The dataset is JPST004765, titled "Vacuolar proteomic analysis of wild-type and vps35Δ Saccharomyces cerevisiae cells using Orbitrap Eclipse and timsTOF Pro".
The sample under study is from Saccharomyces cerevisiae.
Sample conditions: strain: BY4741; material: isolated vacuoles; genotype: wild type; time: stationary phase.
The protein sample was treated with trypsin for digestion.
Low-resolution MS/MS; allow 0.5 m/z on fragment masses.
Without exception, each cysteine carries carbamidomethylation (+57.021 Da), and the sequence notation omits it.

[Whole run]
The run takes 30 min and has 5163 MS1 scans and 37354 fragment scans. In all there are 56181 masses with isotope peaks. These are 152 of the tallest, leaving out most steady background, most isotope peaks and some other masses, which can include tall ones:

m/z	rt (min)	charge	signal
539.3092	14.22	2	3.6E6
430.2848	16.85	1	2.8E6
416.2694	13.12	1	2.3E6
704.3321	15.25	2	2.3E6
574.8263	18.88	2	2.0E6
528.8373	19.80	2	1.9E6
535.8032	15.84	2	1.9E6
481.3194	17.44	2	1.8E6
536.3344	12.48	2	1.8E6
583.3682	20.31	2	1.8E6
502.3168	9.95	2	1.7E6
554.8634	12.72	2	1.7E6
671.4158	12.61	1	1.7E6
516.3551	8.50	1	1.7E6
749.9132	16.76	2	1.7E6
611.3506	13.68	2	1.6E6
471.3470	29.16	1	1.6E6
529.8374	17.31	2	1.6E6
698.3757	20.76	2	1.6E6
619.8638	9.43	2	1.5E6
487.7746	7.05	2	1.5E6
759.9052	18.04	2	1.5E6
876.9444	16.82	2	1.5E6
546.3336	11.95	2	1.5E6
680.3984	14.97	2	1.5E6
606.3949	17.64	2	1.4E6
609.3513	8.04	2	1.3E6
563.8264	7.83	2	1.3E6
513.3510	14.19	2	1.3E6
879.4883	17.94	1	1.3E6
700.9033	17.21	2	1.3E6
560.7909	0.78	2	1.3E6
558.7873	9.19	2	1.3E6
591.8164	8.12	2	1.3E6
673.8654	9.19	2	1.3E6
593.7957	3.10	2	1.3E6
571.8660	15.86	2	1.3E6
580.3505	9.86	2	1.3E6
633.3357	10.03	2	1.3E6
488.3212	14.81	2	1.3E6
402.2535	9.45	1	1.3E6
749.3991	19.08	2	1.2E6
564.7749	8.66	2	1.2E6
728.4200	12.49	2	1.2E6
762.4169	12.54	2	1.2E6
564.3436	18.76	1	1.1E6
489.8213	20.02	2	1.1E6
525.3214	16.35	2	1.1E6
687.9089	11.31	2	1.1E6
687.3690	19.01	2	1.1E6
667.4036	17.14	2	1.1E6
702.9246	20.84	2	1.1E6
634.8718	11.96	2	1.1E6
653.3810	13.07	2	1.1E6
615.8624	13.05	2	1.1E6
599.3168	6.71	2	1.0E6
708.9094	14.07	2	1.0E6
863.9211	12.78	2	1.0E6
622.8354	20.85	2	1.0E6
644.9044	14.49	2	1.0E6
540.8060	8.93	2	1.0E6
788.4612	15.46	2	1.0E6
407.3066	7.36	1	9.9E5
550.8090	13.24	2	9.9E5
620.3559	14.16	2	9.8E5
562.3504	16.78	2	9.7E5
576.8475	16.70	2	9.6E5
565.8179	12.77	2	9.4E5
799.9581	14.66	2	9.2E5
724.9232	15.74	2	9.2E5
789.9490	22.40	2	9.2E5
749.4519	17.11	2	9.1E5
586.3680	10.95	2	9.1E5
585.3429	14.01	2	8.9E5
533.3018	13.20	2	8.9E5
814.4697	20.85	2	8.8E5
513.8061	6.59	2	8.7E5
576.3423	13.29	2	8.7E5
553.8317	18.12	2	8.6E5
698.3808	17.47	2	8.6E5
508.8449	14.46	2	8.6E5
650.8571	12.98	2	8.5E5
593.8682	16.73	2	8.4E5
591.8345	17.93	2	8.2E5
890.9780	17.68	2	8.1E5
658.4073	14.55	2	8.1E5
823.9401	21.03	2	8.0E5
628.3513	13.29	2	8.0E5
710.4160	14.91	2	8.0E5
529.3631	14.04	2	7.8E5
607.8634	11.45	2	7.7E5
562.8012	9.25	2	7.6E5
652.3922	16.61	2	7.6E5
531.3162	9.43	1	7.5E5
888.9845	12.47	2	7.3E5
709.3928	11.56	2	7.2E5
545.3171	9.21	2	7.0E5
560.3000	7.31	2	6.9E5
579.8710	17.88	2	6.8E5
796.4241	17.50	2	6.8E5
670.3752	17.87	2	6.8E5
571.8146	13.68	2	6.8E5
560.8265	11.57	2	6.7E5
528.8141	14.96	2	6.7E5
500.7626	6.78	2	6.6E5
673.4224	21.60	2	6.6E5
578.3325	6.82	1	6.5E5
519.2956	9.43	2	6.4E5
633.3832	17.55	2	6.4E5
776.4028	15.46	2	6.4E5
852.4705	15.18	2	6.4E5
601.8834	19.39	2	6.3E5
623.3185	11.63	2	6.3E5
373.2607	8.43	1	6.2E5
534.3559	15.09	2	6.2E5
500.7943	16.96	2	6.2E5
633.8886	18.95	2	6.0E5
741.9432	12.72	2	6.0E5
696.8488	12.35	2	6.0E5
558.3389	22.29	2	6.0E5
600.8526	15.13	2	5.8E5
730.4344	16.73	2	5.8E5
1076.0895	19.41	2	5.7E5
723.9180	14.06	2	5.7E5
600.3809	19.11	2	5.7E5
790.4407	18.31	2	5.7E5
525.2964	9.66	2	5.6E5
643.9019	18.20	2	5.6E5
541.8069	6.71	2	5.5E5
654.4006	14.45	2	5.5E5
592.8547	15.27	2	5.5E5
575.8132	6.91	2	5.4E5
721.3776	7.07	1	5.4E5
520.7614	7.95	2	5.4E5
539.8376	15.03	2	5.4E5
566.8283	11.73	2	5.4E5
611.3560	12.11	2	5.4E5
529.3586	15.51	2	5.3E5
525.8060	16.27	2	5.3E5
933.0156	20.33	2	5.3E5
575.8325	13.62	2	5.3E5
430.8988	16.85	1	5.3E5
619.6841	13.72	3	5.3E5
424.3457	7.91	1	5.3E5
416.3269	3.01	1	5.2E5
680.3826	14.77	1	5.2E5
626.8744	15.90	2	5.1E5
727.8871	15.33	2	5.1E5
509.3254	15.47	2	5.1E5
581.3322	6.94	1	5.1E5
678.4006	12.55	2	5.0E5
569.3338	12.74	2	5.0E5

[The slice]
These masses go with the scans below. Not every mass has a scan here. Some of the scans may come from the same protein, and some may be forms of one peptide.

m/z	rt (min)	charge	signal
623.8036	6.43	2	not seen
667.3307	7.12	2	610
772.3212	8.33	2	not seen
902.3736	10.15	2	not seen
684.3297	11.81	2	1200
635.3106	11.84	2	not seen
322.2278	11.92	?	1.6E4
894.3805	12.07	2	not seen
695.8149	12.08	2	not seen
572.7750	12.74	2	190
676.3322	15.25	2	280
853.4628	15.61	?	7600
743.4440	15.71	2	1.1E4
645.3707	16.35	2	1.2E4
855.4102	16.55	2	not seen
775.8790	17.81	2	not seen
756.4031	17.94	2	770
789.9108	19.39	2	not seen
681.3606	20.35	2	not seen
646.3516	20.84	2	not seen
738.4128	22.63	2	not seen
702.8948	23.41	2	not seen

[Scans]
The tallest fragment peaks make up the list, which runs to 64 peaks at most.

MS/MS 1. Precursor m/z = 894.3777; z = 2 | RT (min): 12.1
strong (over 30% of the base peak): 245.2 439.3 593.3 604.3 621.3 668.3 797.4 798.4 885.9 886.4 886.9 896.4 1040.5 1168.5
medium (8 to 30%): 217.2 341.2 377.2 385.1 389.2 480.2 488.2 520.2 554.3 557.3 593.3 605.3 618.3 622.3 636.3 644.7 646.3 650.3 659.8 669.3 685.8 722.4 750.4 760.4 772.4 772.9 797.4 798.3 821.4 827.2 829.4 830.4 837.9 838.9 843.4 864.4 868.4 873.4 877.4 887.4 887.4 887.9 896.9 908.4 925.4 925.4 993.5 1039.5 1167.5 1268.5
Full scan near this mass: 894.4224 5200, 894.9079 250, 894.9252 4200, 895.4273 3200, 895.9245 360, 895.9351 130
Leading candidate: IMDNFQNQEGGDYEK, probability 99%
Peak annotations: 217.2 a2; 245.2 b2; 439.3 y3; 554.3 y4; 593.3 a5 or y5-H2O; 604.3 b5-NH3; 605.3 b5-NH3 isotope; 621.3 b5; 622.3 b5 isotope; 650.3 y6-H2O; 668.3 y6; 669.3 y6 isotope; 772.4 y13++; 797.4 y7; 837.9 y14++; 908.4 y8-NH3; 925.4 y8; 1039.5 y9; 1167.5 y10

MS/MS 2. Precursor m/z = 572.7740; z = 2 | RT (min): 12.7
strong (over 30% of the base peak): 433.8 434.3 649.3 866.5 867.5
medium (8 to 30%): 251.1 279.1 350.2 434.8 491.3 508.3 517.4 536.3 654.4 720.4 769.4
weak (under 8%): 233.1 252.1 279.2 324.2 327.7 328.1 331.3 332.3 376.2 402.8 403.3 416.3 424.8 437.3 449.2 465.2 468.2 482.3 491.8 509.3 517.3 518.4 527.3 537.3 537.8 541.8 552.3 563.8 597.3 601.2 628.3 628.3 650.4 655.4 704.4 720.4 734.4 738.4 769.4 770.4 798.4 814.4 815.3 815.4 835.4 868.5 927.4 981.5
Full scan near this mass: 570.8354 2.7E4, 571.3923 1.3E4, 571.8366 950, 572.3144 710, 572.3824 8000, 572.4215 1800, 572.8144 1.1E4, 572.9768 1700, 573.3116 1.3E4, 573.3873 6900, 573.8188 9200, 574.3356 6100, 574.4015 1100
Leading candidate: YDPDHWIAK, probability 99%
Peak annotations: 251.1 a2; 279.1 b2; 327.7 y5++; 331.3 y3; 433.8 y7++; 491.3 b4 or y8++; 517.4 y4; 518.4 y4 isotope; 628.3 b5; 654.4 y5; 655.4 y5 isotope; 769.4 y6; 814.4 b6; 866.5 y7; 927.4 b7; 981.5 y8

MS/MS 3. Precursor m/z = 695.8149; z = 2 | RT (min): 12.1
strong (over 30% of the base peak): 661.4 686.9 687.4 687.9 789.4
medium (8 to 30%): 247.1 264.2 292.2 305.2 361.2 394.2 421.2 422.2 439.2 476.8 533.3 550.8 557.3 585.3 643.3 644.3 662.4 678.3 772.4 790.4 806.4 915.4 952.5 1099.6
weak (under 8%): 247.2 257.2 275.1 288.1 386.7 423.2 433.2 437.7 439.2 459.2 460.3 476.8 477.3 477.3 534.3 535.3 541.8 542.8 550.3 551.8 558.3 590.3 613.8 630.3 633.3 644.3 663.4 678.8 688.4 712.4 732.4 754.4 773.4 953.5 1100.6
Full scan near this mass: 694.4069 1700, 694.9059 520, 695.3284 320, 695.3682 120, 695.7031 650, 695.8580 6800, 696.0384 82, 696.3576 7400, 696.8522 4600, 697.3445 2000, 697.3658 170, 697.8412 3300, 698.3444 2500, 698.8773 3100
Leading candidate: QYFYQQGDDVK, probability 99%
Peak annotations: 264.2 a2; 275.1 b2-NH3; 292.2 b2; 361.2 y3; 421.2 b3-H2O; 422.2 b3-NH3; 423.2 b3-NH3 isotope; 439.2 b3; 459.2 y4-NH3; 476.8 y8++; 533.3 y5; 534.3 y5 isotope; 550.3 y9++; 585.3 b4-NH3; 643.3 y6-H2O; 644.3 y6-NH3; 661.4 y6; 662.4 y6 isotope; 686.9 prec-H2O++; 712.4 b5-H2O; 772.4 y7-NH3; 773.4 y7-NH3 isotope; 789.4 y7; 790.4 y7 isotope; 915.4 b7; 952.5 y8; 953.5 y8 isotope; 1099.6 y9; 1100.6 y9 isotope

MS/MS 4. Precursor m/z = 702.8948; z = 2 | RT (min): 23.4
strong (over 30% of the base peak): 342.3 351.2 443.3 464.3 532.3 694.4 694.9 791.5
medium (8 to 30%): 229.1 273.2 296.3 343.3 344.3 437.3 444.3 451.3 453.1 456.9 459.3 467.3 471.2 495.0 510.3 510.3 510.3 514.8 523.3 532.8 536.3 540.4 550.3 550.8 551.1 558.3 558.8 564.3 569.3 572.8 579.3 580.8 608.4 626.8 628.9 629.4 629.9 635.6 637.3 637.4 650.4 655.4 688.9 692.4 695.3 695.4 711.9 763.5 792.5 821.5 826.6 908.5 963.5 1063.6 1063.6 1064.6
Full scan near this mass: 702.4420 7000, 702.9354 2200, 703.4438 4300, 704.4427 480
Leading candidate: HNVIDLVGNTPLI, probability 99%
Peak annotations: 342.3 y3; 351.2 b3; 443.3 y4; 464.3 b4; 532.3 b10++; 540.4 y5-NH3; 579.3 b5; 692.4 b6; 791.5 b7; 792.5 b7 isotope; 826.6 y8; 1063.6 b10

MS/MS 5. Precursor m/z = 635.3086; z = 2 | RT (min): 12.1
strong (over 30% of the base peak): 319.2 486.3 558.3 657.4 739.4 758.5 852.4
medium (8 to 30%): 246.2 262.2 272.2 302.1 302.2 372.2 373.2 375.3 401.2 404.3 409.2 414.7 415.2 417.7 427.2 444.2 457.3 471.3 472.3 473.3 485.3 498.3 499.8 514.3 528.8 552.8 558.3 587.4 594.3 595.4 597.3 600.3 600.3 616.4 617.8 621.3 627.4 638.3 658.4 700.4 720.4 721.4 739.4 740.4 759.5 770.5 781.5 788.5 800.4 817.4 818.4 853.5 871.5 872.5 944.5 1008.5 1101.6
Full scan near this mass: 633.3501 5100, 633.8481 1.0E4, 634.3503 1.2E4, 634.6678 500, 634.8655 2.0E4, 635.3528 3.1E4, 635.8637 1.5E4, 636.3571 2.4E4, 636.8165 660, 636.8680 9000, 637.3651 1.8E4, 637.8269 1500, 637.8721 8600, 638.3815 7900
Leading candidate: FNGVLTQTDM(ox)K, probability 90%
Peak annotations: 262.2 b2; 302.2 b3-NH3; 319.2 b3; 401.2 b4-NH3; 409.2 y3; 514.3 b5-NH3; 621.3 y5-NH3; 638.3 y5; 739.4 y6; 740.4 y6 isotope; 852.4 y7; 853.5 y7 isotope; 1008.5 y9

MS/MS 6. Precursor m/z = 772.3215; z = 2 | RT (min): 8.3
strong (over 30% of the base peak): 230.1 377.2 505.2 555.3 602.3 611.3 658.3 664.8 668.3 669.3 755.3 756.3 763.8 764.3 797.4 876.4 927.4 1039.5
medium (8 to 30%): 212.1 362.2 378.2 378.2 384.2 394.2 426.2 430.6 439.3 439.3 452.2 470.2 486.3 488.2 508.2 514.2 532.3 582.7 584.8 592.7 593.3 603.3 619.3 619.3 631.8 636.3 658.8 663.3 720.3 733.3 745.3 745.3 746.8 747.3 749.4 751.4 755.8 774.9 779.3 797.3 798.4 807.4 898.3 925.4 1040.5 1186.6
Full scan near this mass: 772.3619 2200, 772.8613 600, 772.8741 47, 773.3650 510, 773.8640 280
Relative to scan 1, the neutral mass is about 244.11 Da lighter. Shared peaks include that scan's y3, y6, y7, y8 and y9. Moved by the same mass: scan 1's b5 to 377.2 (b3 here).
Leading candidate: DNFQNQEGGDYEK, probability 90%
Peak annotations: 212.1 b2-H2O; 230.1 b2; 377.2 b3; 439.3 y3; 488.2 b4-NH3; 505.2 b4; 593.3 y5-H2O; 602.3 b5-NH3; 603.3 b5-NH3 isotope; 611.3 y5; 619.3 b5; 668.3 y6; 669.3 y6 isotope; 747.3 b6; 779.3 y7-H2O; 797.4 y7; 876.4 b7; 925.4 y8; 1039.5 y9; 1040.5 y9 isotope

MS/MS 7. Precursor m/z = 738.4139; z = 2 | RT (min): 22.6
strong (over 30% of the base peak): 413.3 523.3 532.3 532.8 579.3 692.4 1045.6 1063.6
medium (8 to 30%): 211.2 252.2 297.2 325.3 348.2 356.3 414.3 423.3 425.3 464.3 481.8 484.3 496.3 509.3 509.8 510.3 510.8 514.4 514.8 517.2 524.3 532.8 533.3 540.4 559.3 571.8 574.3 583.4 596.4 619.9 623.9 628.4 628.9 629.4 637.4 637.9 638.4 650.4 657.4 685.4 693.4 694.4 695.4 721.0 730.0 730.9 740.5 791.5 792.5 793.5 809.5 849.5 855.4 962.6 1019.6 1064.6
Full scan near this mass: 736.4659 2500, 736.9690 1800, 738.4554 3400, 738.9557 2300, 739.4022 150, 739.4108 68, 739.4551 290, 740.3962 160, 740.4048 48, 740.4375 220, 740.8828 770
Against scan 4, this peptide measures about 71.04 Da heavier. The peaks in common include that scan's b4, b5, b6, b7, b10 and b10++. Moved by the same mass: scan 4's y3 to 413.3 (y4 here), y4 to 514.4 (y5 here).
Leading candidate: HNVIDLVGNTPLIA, probability 99%
Peak annotations: 252.2 b2; 413.3 y4; 414.3 y4 isotope; 464.3 b4; 496.3 y5-H2O; 514.4 y5; 532.3 b10++; 579.3 b5; 628.4 y6; 685.4 y7; 692.4 b6; 693.4 b6 isotope; 791.5 b7; 792.5 b7 isotope; 962.6 b9; 1045.6 b10-H2O; 1063.6 b10; 1064.6 b10 isotope

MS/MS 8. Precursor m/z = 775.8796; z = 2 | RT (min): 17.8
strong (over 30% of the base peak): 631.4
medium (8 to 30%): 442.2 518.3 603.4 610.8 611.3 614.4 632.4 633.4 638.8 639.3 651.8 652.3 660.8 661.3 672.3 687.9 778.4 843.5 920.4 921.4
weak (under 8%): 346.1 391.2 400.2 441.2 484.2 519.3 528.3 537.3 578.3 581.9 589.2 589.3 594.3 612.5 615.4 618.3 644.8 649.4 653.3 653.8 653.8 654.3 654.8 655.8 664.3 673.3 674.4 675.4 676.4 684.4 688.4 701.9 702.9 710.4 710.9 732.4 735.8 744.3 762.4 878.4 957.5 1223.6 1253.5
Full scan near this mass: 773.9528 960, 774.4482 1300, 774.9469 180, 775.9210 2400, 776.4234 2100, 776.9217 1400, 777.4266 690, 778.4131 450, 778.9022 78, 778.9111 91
Leading candidate: KGANFIPDNDM(ox)TVL, probability 80%
Peak annotations: 518.3 b5; 594.3 y5; 603.4 a6; 614.4 b6-NH3; 631.4 b6; 632.4 b6 isotope; 660.8 b12++; 843.5 b8; 920.4 y8; 921.4 y8 isotope; 957.5 b9

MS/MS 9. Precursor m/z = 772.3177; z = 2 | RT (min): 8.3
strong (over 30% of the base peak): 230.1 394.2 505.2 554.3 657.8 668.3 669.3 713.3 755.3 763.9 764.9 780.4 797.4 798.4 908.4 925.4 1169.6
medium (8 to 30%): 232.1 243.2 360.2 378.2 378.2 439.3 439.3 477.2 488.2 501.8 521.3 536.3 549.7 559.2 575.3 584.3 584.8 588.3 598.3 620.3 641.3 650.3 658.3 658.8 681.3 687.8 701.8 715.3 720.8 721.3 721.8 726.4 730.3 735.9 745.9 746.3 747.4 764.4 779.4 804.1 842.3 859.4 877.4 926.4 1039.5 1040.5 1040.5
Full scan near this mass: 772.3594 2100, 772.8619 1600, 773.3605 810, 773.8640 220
The same precursor as scan 6 and at about the same time. Shared peaks include that scan's b2, b4, b6, y3, y6, y7, y8 and y9.
Leading candidate: DNFQNQEGGDYEK, probability 99%
Peak annotations: 230.1 b2; 360.2 b3-NH3; 439.3 y3; 477.2 a4; 488.2 b4-NH3; 505.2 b4; 536.3 y4-H2O; 554.3 y4; 584.3 y10++; 650.3 y6-H2O; 657.8 y11++; 668.3 y6; 669.3 y6 isotope; 730.3 b6-NH3; 747.4 b6; 779.4 y7-H2O; 780.4 y7-NH3; 797.4 y7; 859.4 b7-NH3; 908.4 y8-NH3; 925.4 y8; 926.4 y8 isotope; 1039.5 y9

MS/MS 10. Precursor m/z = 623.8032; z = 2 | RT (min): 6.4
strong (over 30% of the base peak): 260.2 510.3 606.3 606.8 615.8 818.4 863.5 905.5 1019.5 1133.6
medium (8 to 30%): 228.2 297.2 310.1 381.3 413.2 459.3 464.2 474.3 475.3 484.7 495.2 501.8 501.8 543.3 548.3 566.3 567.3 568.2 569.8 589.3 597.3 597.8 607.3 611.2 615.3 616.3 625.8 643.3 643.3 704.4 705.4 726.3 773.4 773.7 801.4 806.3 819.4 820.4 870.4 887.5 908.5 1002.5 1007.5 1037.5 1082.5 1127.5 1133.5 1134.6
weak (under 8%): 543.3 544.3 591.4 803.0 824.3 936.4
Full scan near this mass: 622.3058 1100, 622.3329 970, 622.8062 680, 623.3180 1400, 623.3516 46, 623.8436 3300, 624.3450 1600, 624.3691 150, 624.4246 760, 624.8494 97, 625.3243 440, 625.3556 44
Leading candidate: INNSNNDNTIK, probability 99%
Peak annotations: 228.2 b2; 260.2 y2; 475.3 y4; 510.3 y9++; 543.3 b5; 567.3 y10++; 704.4 y6; 801.4 y7-NH3; 818.4 y7; 819.4 y7 isotope; 887.5 y8-H2O; 905.5 y8; 1002.5 y9-NH3; 1019.5 y9; 1082.5 b10-H2O; 1133.6 y10; 1134.6 y10 isotope

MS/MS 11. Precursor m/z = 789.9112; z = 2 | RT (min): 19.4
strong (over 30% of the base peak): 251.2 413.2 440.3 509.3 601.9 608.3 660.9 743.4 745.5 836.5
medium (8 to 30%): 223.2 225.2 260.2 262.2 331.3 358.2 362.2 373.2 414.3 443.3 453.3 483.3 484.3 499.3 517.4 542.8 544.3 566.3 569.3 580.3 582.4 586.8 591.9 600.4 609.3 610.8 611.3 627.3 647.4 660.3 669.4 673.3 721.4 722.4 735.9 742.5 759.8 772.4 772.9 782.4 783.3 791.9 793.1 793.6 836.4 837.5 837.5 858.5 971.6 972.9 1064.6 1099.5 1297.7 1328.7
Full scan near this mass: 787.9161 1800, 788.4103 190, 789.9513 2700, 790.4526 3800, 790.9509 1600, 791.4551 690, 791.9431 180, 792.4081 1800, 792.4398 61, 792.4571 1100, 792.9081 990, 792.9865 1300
Leading candidate: HIEEVLDPEWALK, probability 99%
Peak annotations: 223.2 a2; 251.2 b2; 260.2 y2; 331.3 y3; 362.2 b3-H2O; 499.3 y4-H2O; 509.3 b4; 517.4 y4; 580.3 a5; 600.4 y10++; 608.3 b5; 609.3 b5 isotope; 721.4 b6; 743.4 y6; 836.5 b7; 837.5 b7 isotope; 858.5 y7; 971.6 y8; 1328.7 y11

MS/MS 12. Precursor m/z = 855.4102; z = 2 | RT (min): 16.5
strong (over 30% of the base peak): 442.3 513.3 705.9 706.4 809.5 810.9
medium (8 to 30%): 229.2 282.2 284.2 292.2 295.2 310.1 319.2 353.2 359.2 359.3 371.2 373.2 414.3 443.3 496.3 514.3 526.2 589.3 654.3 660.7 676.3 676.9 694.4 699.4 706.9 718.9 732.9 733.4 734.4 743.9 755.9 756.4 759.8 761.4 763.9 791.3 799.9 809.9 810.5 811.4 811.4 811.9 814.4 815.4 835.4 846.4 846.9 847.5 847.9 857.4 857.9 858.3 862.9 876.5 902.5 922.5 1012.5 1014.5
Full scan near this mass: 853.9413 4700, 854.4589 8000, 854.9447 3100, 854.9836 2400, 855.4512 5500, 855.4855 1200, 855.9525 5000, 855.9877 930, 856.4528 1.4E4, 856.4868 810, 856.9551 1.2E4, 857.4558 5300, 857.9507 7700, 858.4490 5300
Leading candidate: TPTAAAWDSPESHIGVA, probability 99%
Peak annotations: 282.2 b3-H2O; 353.2 b4-H2O; 359.2 y4; 371.2 b4; 414.3 a5; 442.3 b5; 496.3 y5; 513.3 b6; 694.4 y7-H2O; 699.4 b7; 705.9 y14++; 756.4 y15++; 809.5 y8; 810.9 b16++; 814.4 b8; 815.4 b8 isotope; 846.4 prec-H2O++

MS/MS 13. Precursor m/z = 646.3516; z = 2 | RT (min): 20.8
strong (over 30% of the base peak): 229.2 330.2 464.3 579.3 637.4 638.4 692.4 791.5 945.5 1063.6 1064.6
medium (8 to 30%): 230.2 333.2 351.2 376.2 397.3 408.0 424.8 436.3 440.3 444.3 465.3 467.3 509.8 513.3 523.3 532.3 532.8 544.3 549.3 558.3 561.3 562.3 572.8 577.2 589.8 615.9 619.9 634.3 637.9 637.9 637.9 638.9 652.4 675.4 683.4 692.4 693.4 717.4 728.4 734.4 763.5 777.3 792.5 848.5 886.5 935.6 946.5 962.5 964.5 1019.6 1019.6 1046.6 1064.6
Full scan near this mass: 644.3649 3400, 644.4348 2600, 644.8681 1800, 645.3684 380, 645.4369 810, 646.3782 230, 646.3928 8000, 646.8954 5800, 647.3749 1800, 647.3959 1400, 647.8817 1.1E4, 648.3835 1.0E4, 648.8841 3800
Compared with scan 4, the neutral mass is about 113.09 Da lighter. The peaks in common include that scan's b3, b4, b5, b6, b7 and b10. Moved by the same mass: scan 4's y3 to 229.2 (y2 here), y4 to 330.2 (y3 here).
Leading candidate: HNVIDLVGNTPL, probability 99%
Peak annotations: 229.2 y2; 330.2 y3; 333.2 b3-H2O; 351.2 b3; 436.3 a4; 444.3 y4; 464.3 b4; 465.3 b4 isotope; 561.3 b5-H2O; 579.3 b5; 637.4 prec-H2O++; 675.4 b6-NH3; 692.4 b6; 693.4 b6 isotope; 791.5 b7; 792.5 b7 isotope; 848.5 b8; 945.5 b9-NH3; 946.5 b9-NH3 isotope; 962.5 b9; 1046.6 b10-NH3; 1063.6 b10; 1064.6 b10 isotope

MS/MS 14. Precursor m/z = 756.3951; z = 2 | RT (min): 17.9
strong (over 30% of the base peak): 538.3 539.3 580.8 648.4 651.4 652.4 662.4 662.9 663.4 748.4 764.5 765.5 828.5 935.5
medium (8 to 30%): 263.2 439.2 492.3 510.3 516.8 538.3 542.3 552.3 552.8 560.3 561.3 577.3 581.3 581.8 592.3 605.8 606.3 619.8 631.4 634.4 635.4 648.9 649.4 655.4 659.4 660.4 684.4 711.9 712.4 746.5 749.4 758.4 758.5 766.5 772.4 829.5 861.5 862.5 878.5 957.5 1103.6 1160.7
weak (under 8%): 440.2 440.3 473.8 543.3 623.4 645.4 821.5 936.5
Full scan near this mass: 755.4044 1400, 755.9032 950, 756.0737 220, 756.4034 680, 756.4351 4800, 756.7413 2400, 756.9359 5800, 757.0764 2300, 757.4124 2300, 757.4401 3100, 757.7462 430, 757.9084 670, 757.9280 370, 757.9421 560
Leading candidate: SHDVVIIGGGPAGYVA, probability 99%
Peak annotations: 439.2 b4; 440.2 b4 isotope; 510.3 a5; 516.8 b11++; 538.3 b5; 552.3 b12++; 577.3 y6; 580.8 b13++; 623.4 a6; 634.4 y7; 651.4 b6; 652.4 b6 isotope; 662.4 b14++; 711.9 b15++; 746.5 b7-H2O; 748.4 y9; 749.4 y9 isotope; 764.5 b7; 821.5 b8; 861.5 y10; 862.5 y10 isotope; 878.5 b9; 935.5 b10; 936.5 b10 isotope; 1103.6 b12; 1160.7 b13

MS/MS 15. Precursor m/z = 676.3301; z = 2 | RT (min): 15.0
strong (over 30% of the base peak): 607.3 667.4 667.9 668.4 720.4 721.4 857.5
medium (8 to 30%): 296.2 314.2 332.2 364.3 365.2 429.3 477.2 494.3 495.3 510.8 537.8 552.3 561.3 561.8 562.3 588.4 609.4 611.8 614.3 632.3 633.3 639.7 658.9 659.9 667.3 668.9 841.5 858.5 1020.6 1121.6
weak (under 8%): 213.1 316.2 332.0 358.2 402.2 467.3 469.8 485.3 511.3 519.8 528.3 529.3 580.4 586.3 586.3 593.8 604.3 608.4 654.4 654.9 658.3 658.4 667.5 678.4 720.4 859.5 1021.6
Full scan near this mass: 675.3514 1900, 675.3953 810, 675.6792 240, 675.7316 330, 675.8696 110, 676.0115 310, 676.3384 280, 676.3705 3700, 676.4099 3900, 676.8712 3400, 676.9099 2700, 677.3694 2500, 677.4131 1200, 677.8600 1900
Leading candidate: ETTYHLLESMK, probability 99%
Peak annotations: 213.1 b2-H2O; 314.2 b3-H2O; 332.2 b3; 365.2 y3; 429.3 y7++; 467.3 a4; 477.2 b4-H2O or y4-NH3; 494.3 y4; 495.3 b4; 510.8 y8++; 537.8 b9++; 552.3 y9-H2O++; 561.3 y9++; 604.3 a5; 607.3 y5; 608.4 y5 isotope; 611.8 y10++; 614.3 b5-H2O; 632.3 b5; 667.4 prec-H2O++; 720.4 y6; 857.5 y7; 858.5 b7; 1020.6 y8; 1021.6 y8 isotope; 1121.6 y9

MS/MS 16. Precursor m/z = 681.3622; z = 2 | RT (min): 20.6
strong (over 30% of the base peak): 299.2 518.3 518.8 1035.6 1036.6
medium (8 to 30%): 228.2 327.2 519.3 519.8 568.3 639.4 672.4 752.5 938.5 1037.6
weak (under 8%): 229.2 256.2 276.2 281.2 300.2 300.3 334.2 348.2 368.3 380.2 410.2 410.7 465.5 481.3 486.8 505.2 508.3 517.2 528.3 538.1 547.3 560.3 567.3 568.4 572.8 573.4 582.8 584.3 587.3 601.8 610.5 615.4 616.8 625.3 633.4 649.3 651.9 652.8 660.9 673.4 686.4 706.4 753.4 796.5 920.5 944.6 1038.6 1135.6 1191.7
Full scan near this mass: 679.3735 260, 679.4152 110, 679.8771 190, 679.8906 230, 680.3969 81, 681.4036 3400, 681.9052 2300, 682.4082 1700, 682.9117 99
Leading candidate: AVGVPGELMGLYR, probability 99%
Peak annotations: 228.2 b3; 299.2 a4; 327.2 b4; 481.3 b6; 508.3 y4; 518.3 y9++; 639.4 y5; 672.4 prec-H2O++; 752.5 y6; 753.4 y6 isotope; 920.5 y8-H2O; 938.5 y8; 1035.6 y9; 1191.7 y11

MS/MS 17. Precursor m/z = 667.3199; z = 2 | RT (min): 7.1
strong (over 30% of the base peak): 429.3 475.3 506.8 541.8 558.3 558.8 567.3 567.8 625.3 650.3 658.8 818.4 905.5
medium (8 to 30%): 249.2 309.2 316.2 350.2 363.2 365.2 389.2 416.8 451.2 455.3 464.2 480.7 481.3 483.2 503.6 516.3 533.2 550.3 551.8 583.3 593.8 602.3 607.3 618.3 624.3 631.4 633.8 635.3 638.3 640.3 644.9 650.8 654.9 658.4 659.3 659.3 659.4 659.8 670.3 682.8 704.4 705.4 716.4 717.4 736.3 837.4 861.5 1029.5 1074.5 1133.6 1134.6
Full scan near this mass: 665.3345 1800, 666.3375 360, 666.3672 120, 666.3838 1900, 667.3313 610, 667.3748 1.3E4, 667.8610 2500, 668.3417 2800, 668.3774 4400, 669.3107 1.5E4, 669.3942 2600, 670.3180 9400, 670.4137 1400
Against scan 10, the neutral mass is about 87.03 Da heavier. Shared peaks include scan 10's y4, y6, y7, y8, y10 and y10++.
Leading candidate: SINNSNNDNTIK, probability 99%
Peak annotations: 429.3 b4; 475.3 y4; 516.3 b5; 567.3 y10++; 658.4 prec-H2O++; 704.4 y6; 818.4 y7; 905.5 y8; 1074.5 b10; 1133.6 y10; 1134.6 y10 isotope

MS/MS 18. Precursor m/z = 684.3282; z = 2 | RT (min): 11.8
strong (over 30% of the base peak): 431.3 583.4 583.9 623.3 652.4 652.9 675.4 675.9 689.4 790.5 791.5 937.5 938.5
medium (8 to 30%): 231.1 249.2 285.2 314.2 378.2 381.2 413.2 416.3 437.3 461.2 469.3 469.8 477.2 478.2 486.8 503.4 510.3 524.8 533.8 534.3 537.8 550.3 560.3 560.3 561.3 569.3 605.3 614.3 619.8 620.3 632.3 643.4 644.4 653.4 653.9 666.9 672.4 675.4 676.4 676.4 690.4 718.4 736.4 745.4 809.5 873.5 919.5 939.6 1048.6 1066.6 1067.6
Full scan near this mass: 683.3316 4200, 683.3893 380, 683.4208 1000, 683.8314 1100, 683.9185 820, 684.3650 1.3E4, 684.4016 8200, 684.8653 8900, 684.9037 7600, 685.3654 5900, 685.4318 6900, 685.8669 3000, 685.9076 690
Relative to scan 15, this peptide measures about 16.00 Da heavier. Recurring here: scan 15's b5. Moved by the same mass: scan 15's y3 to 381.2, y4 to 510.3, y5 to 623.3, y6 to 736.4, y7 to 873.5.
Leading candidate: ETTYHLLESM(ox)K, probability 99%
Peak annotations: 231.1 b2; 314.2 b3-H2O; 381.2 y3; 437.3 y7++; 477.2 b4-H2O; 510.3 y4; 569.3 y9++; 605.3 y5-H2O; 614.3 b5-H2O; 619.8 y10++; 623.3 y5; 632.3 b5; 675.4 prec-H2O++; 718.4 y6-H2O; 736.4 y6; 745.4 b6; 873.5 y7

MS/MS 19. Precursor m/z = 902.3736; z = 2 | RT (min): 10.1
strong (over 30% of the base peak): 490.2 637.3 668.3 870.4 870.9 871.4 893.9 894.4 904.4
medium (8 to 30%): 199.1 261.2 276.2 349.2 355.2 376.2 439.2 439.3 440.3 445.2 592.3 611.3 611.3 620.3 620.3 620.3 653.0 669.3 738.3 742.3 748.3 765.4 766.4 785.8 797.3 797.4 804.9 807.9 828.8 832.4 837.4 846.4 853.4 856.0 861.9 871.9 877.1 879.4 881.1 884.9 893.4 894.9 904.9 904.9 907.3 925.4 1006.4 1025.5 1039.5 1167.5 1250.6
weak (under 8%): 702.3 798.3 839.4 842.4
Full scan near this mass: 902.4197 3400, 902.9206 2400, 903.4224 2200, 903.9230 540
Against scan 1, this peptide measures about 15.99 Da heavier. Shared peaks include that scan's y3, y6, y7, y8, y9 and y10. Shifted by that mass: that scan's b2 to 261.2, b5 to 637.3.
Leading candidate: IM(ox)DNFQNQEGGDYEK, probability 99%
Peak annotations: 261.2 b2; 276.2 y2; 376.2 b3; 439.3 y3; 490.2 b4; 611.3 y5; 620.3 b5-NH3; 637.3 b5; 668.3 y6; 669.3 y6 isotope; 748.3 b6-NH3; 765.4 b6; 797.4 y7; 798.3 y7 isotope; 879.4 b7; 893.4 prec-H2O++; 925.4 y8; 1039.5 y9; 1167.5 y10; 1250.6 b11

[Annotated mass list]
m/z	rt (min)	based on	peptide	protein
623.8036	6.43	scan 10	INNSNNDNTIK	CYS4
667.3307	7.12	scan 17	SINNSNNDNTIK	CYS4
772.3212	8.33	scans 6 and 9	DNFQNQEGGDYEK	ECM38
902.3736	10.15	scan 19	IM(ox)DNFQNQEGGDYEK	ECM38
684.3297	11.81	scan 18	ETTYHLLESM(ox)K	ECM38
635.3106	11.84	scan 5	FNGVLTQTDM(ox)K	LDH1
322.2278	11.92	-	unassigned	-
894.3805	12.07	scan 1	IMDNFQNQEGGDYEK	ECM38
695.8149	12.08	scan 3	QYFYQQGDDVK	LDH1
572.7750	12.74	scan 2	YDPDHWIAK	ECM38
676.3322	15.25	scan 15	ETTYHLLESMK	ECM38
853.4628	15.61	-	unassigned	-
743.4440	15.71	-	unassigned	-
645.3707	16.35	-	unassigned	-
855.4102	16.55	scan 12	TPTAAAWDSPESHIGVA	CYS4
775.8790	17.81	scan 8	KGANFIPDNDM(ox)TVL (uncertain)	ECM38, if the peptide is right
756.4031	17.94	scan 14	SHDVVIIGGGPAGYVA	LPD1
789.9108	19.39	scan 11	HIEEVLDPEWALK	ECM38
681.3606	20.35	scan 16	AVGVPGELMGLYR	ECM38
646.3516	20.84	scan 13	HNVIDLVGNTPL	CYS4
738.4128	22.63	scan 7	HNVIDLVGNTPLIA	CYS4
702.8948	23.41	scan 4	HNVIDLVGNTPLI	CYS4

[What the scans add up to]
- Scans 1, 2, 6, 9, 11, 15, 16, 18 and 19: 6 peptides of Glutathione hydrolase proenzyme (ECM38, Q05902). These scans cover residues 202-214, 305-313, 378-403 and 423-435 of its 660 residues. Scan 8 may belong here too.
- Scans 3 and 5: 2 peptides of Lipid droplet hydrolase 1 (LDH1, P38139). These scans cover residues 254-264 and 299-309 of its 375 residues.
- Scans 4, 7, 10, 12, 13 and 17: 6 peptides of Cystathionine beta-synthase (CYS4, P32582). These scans cover residues 12-25, 126-142 and 424-435 of its 507 residues.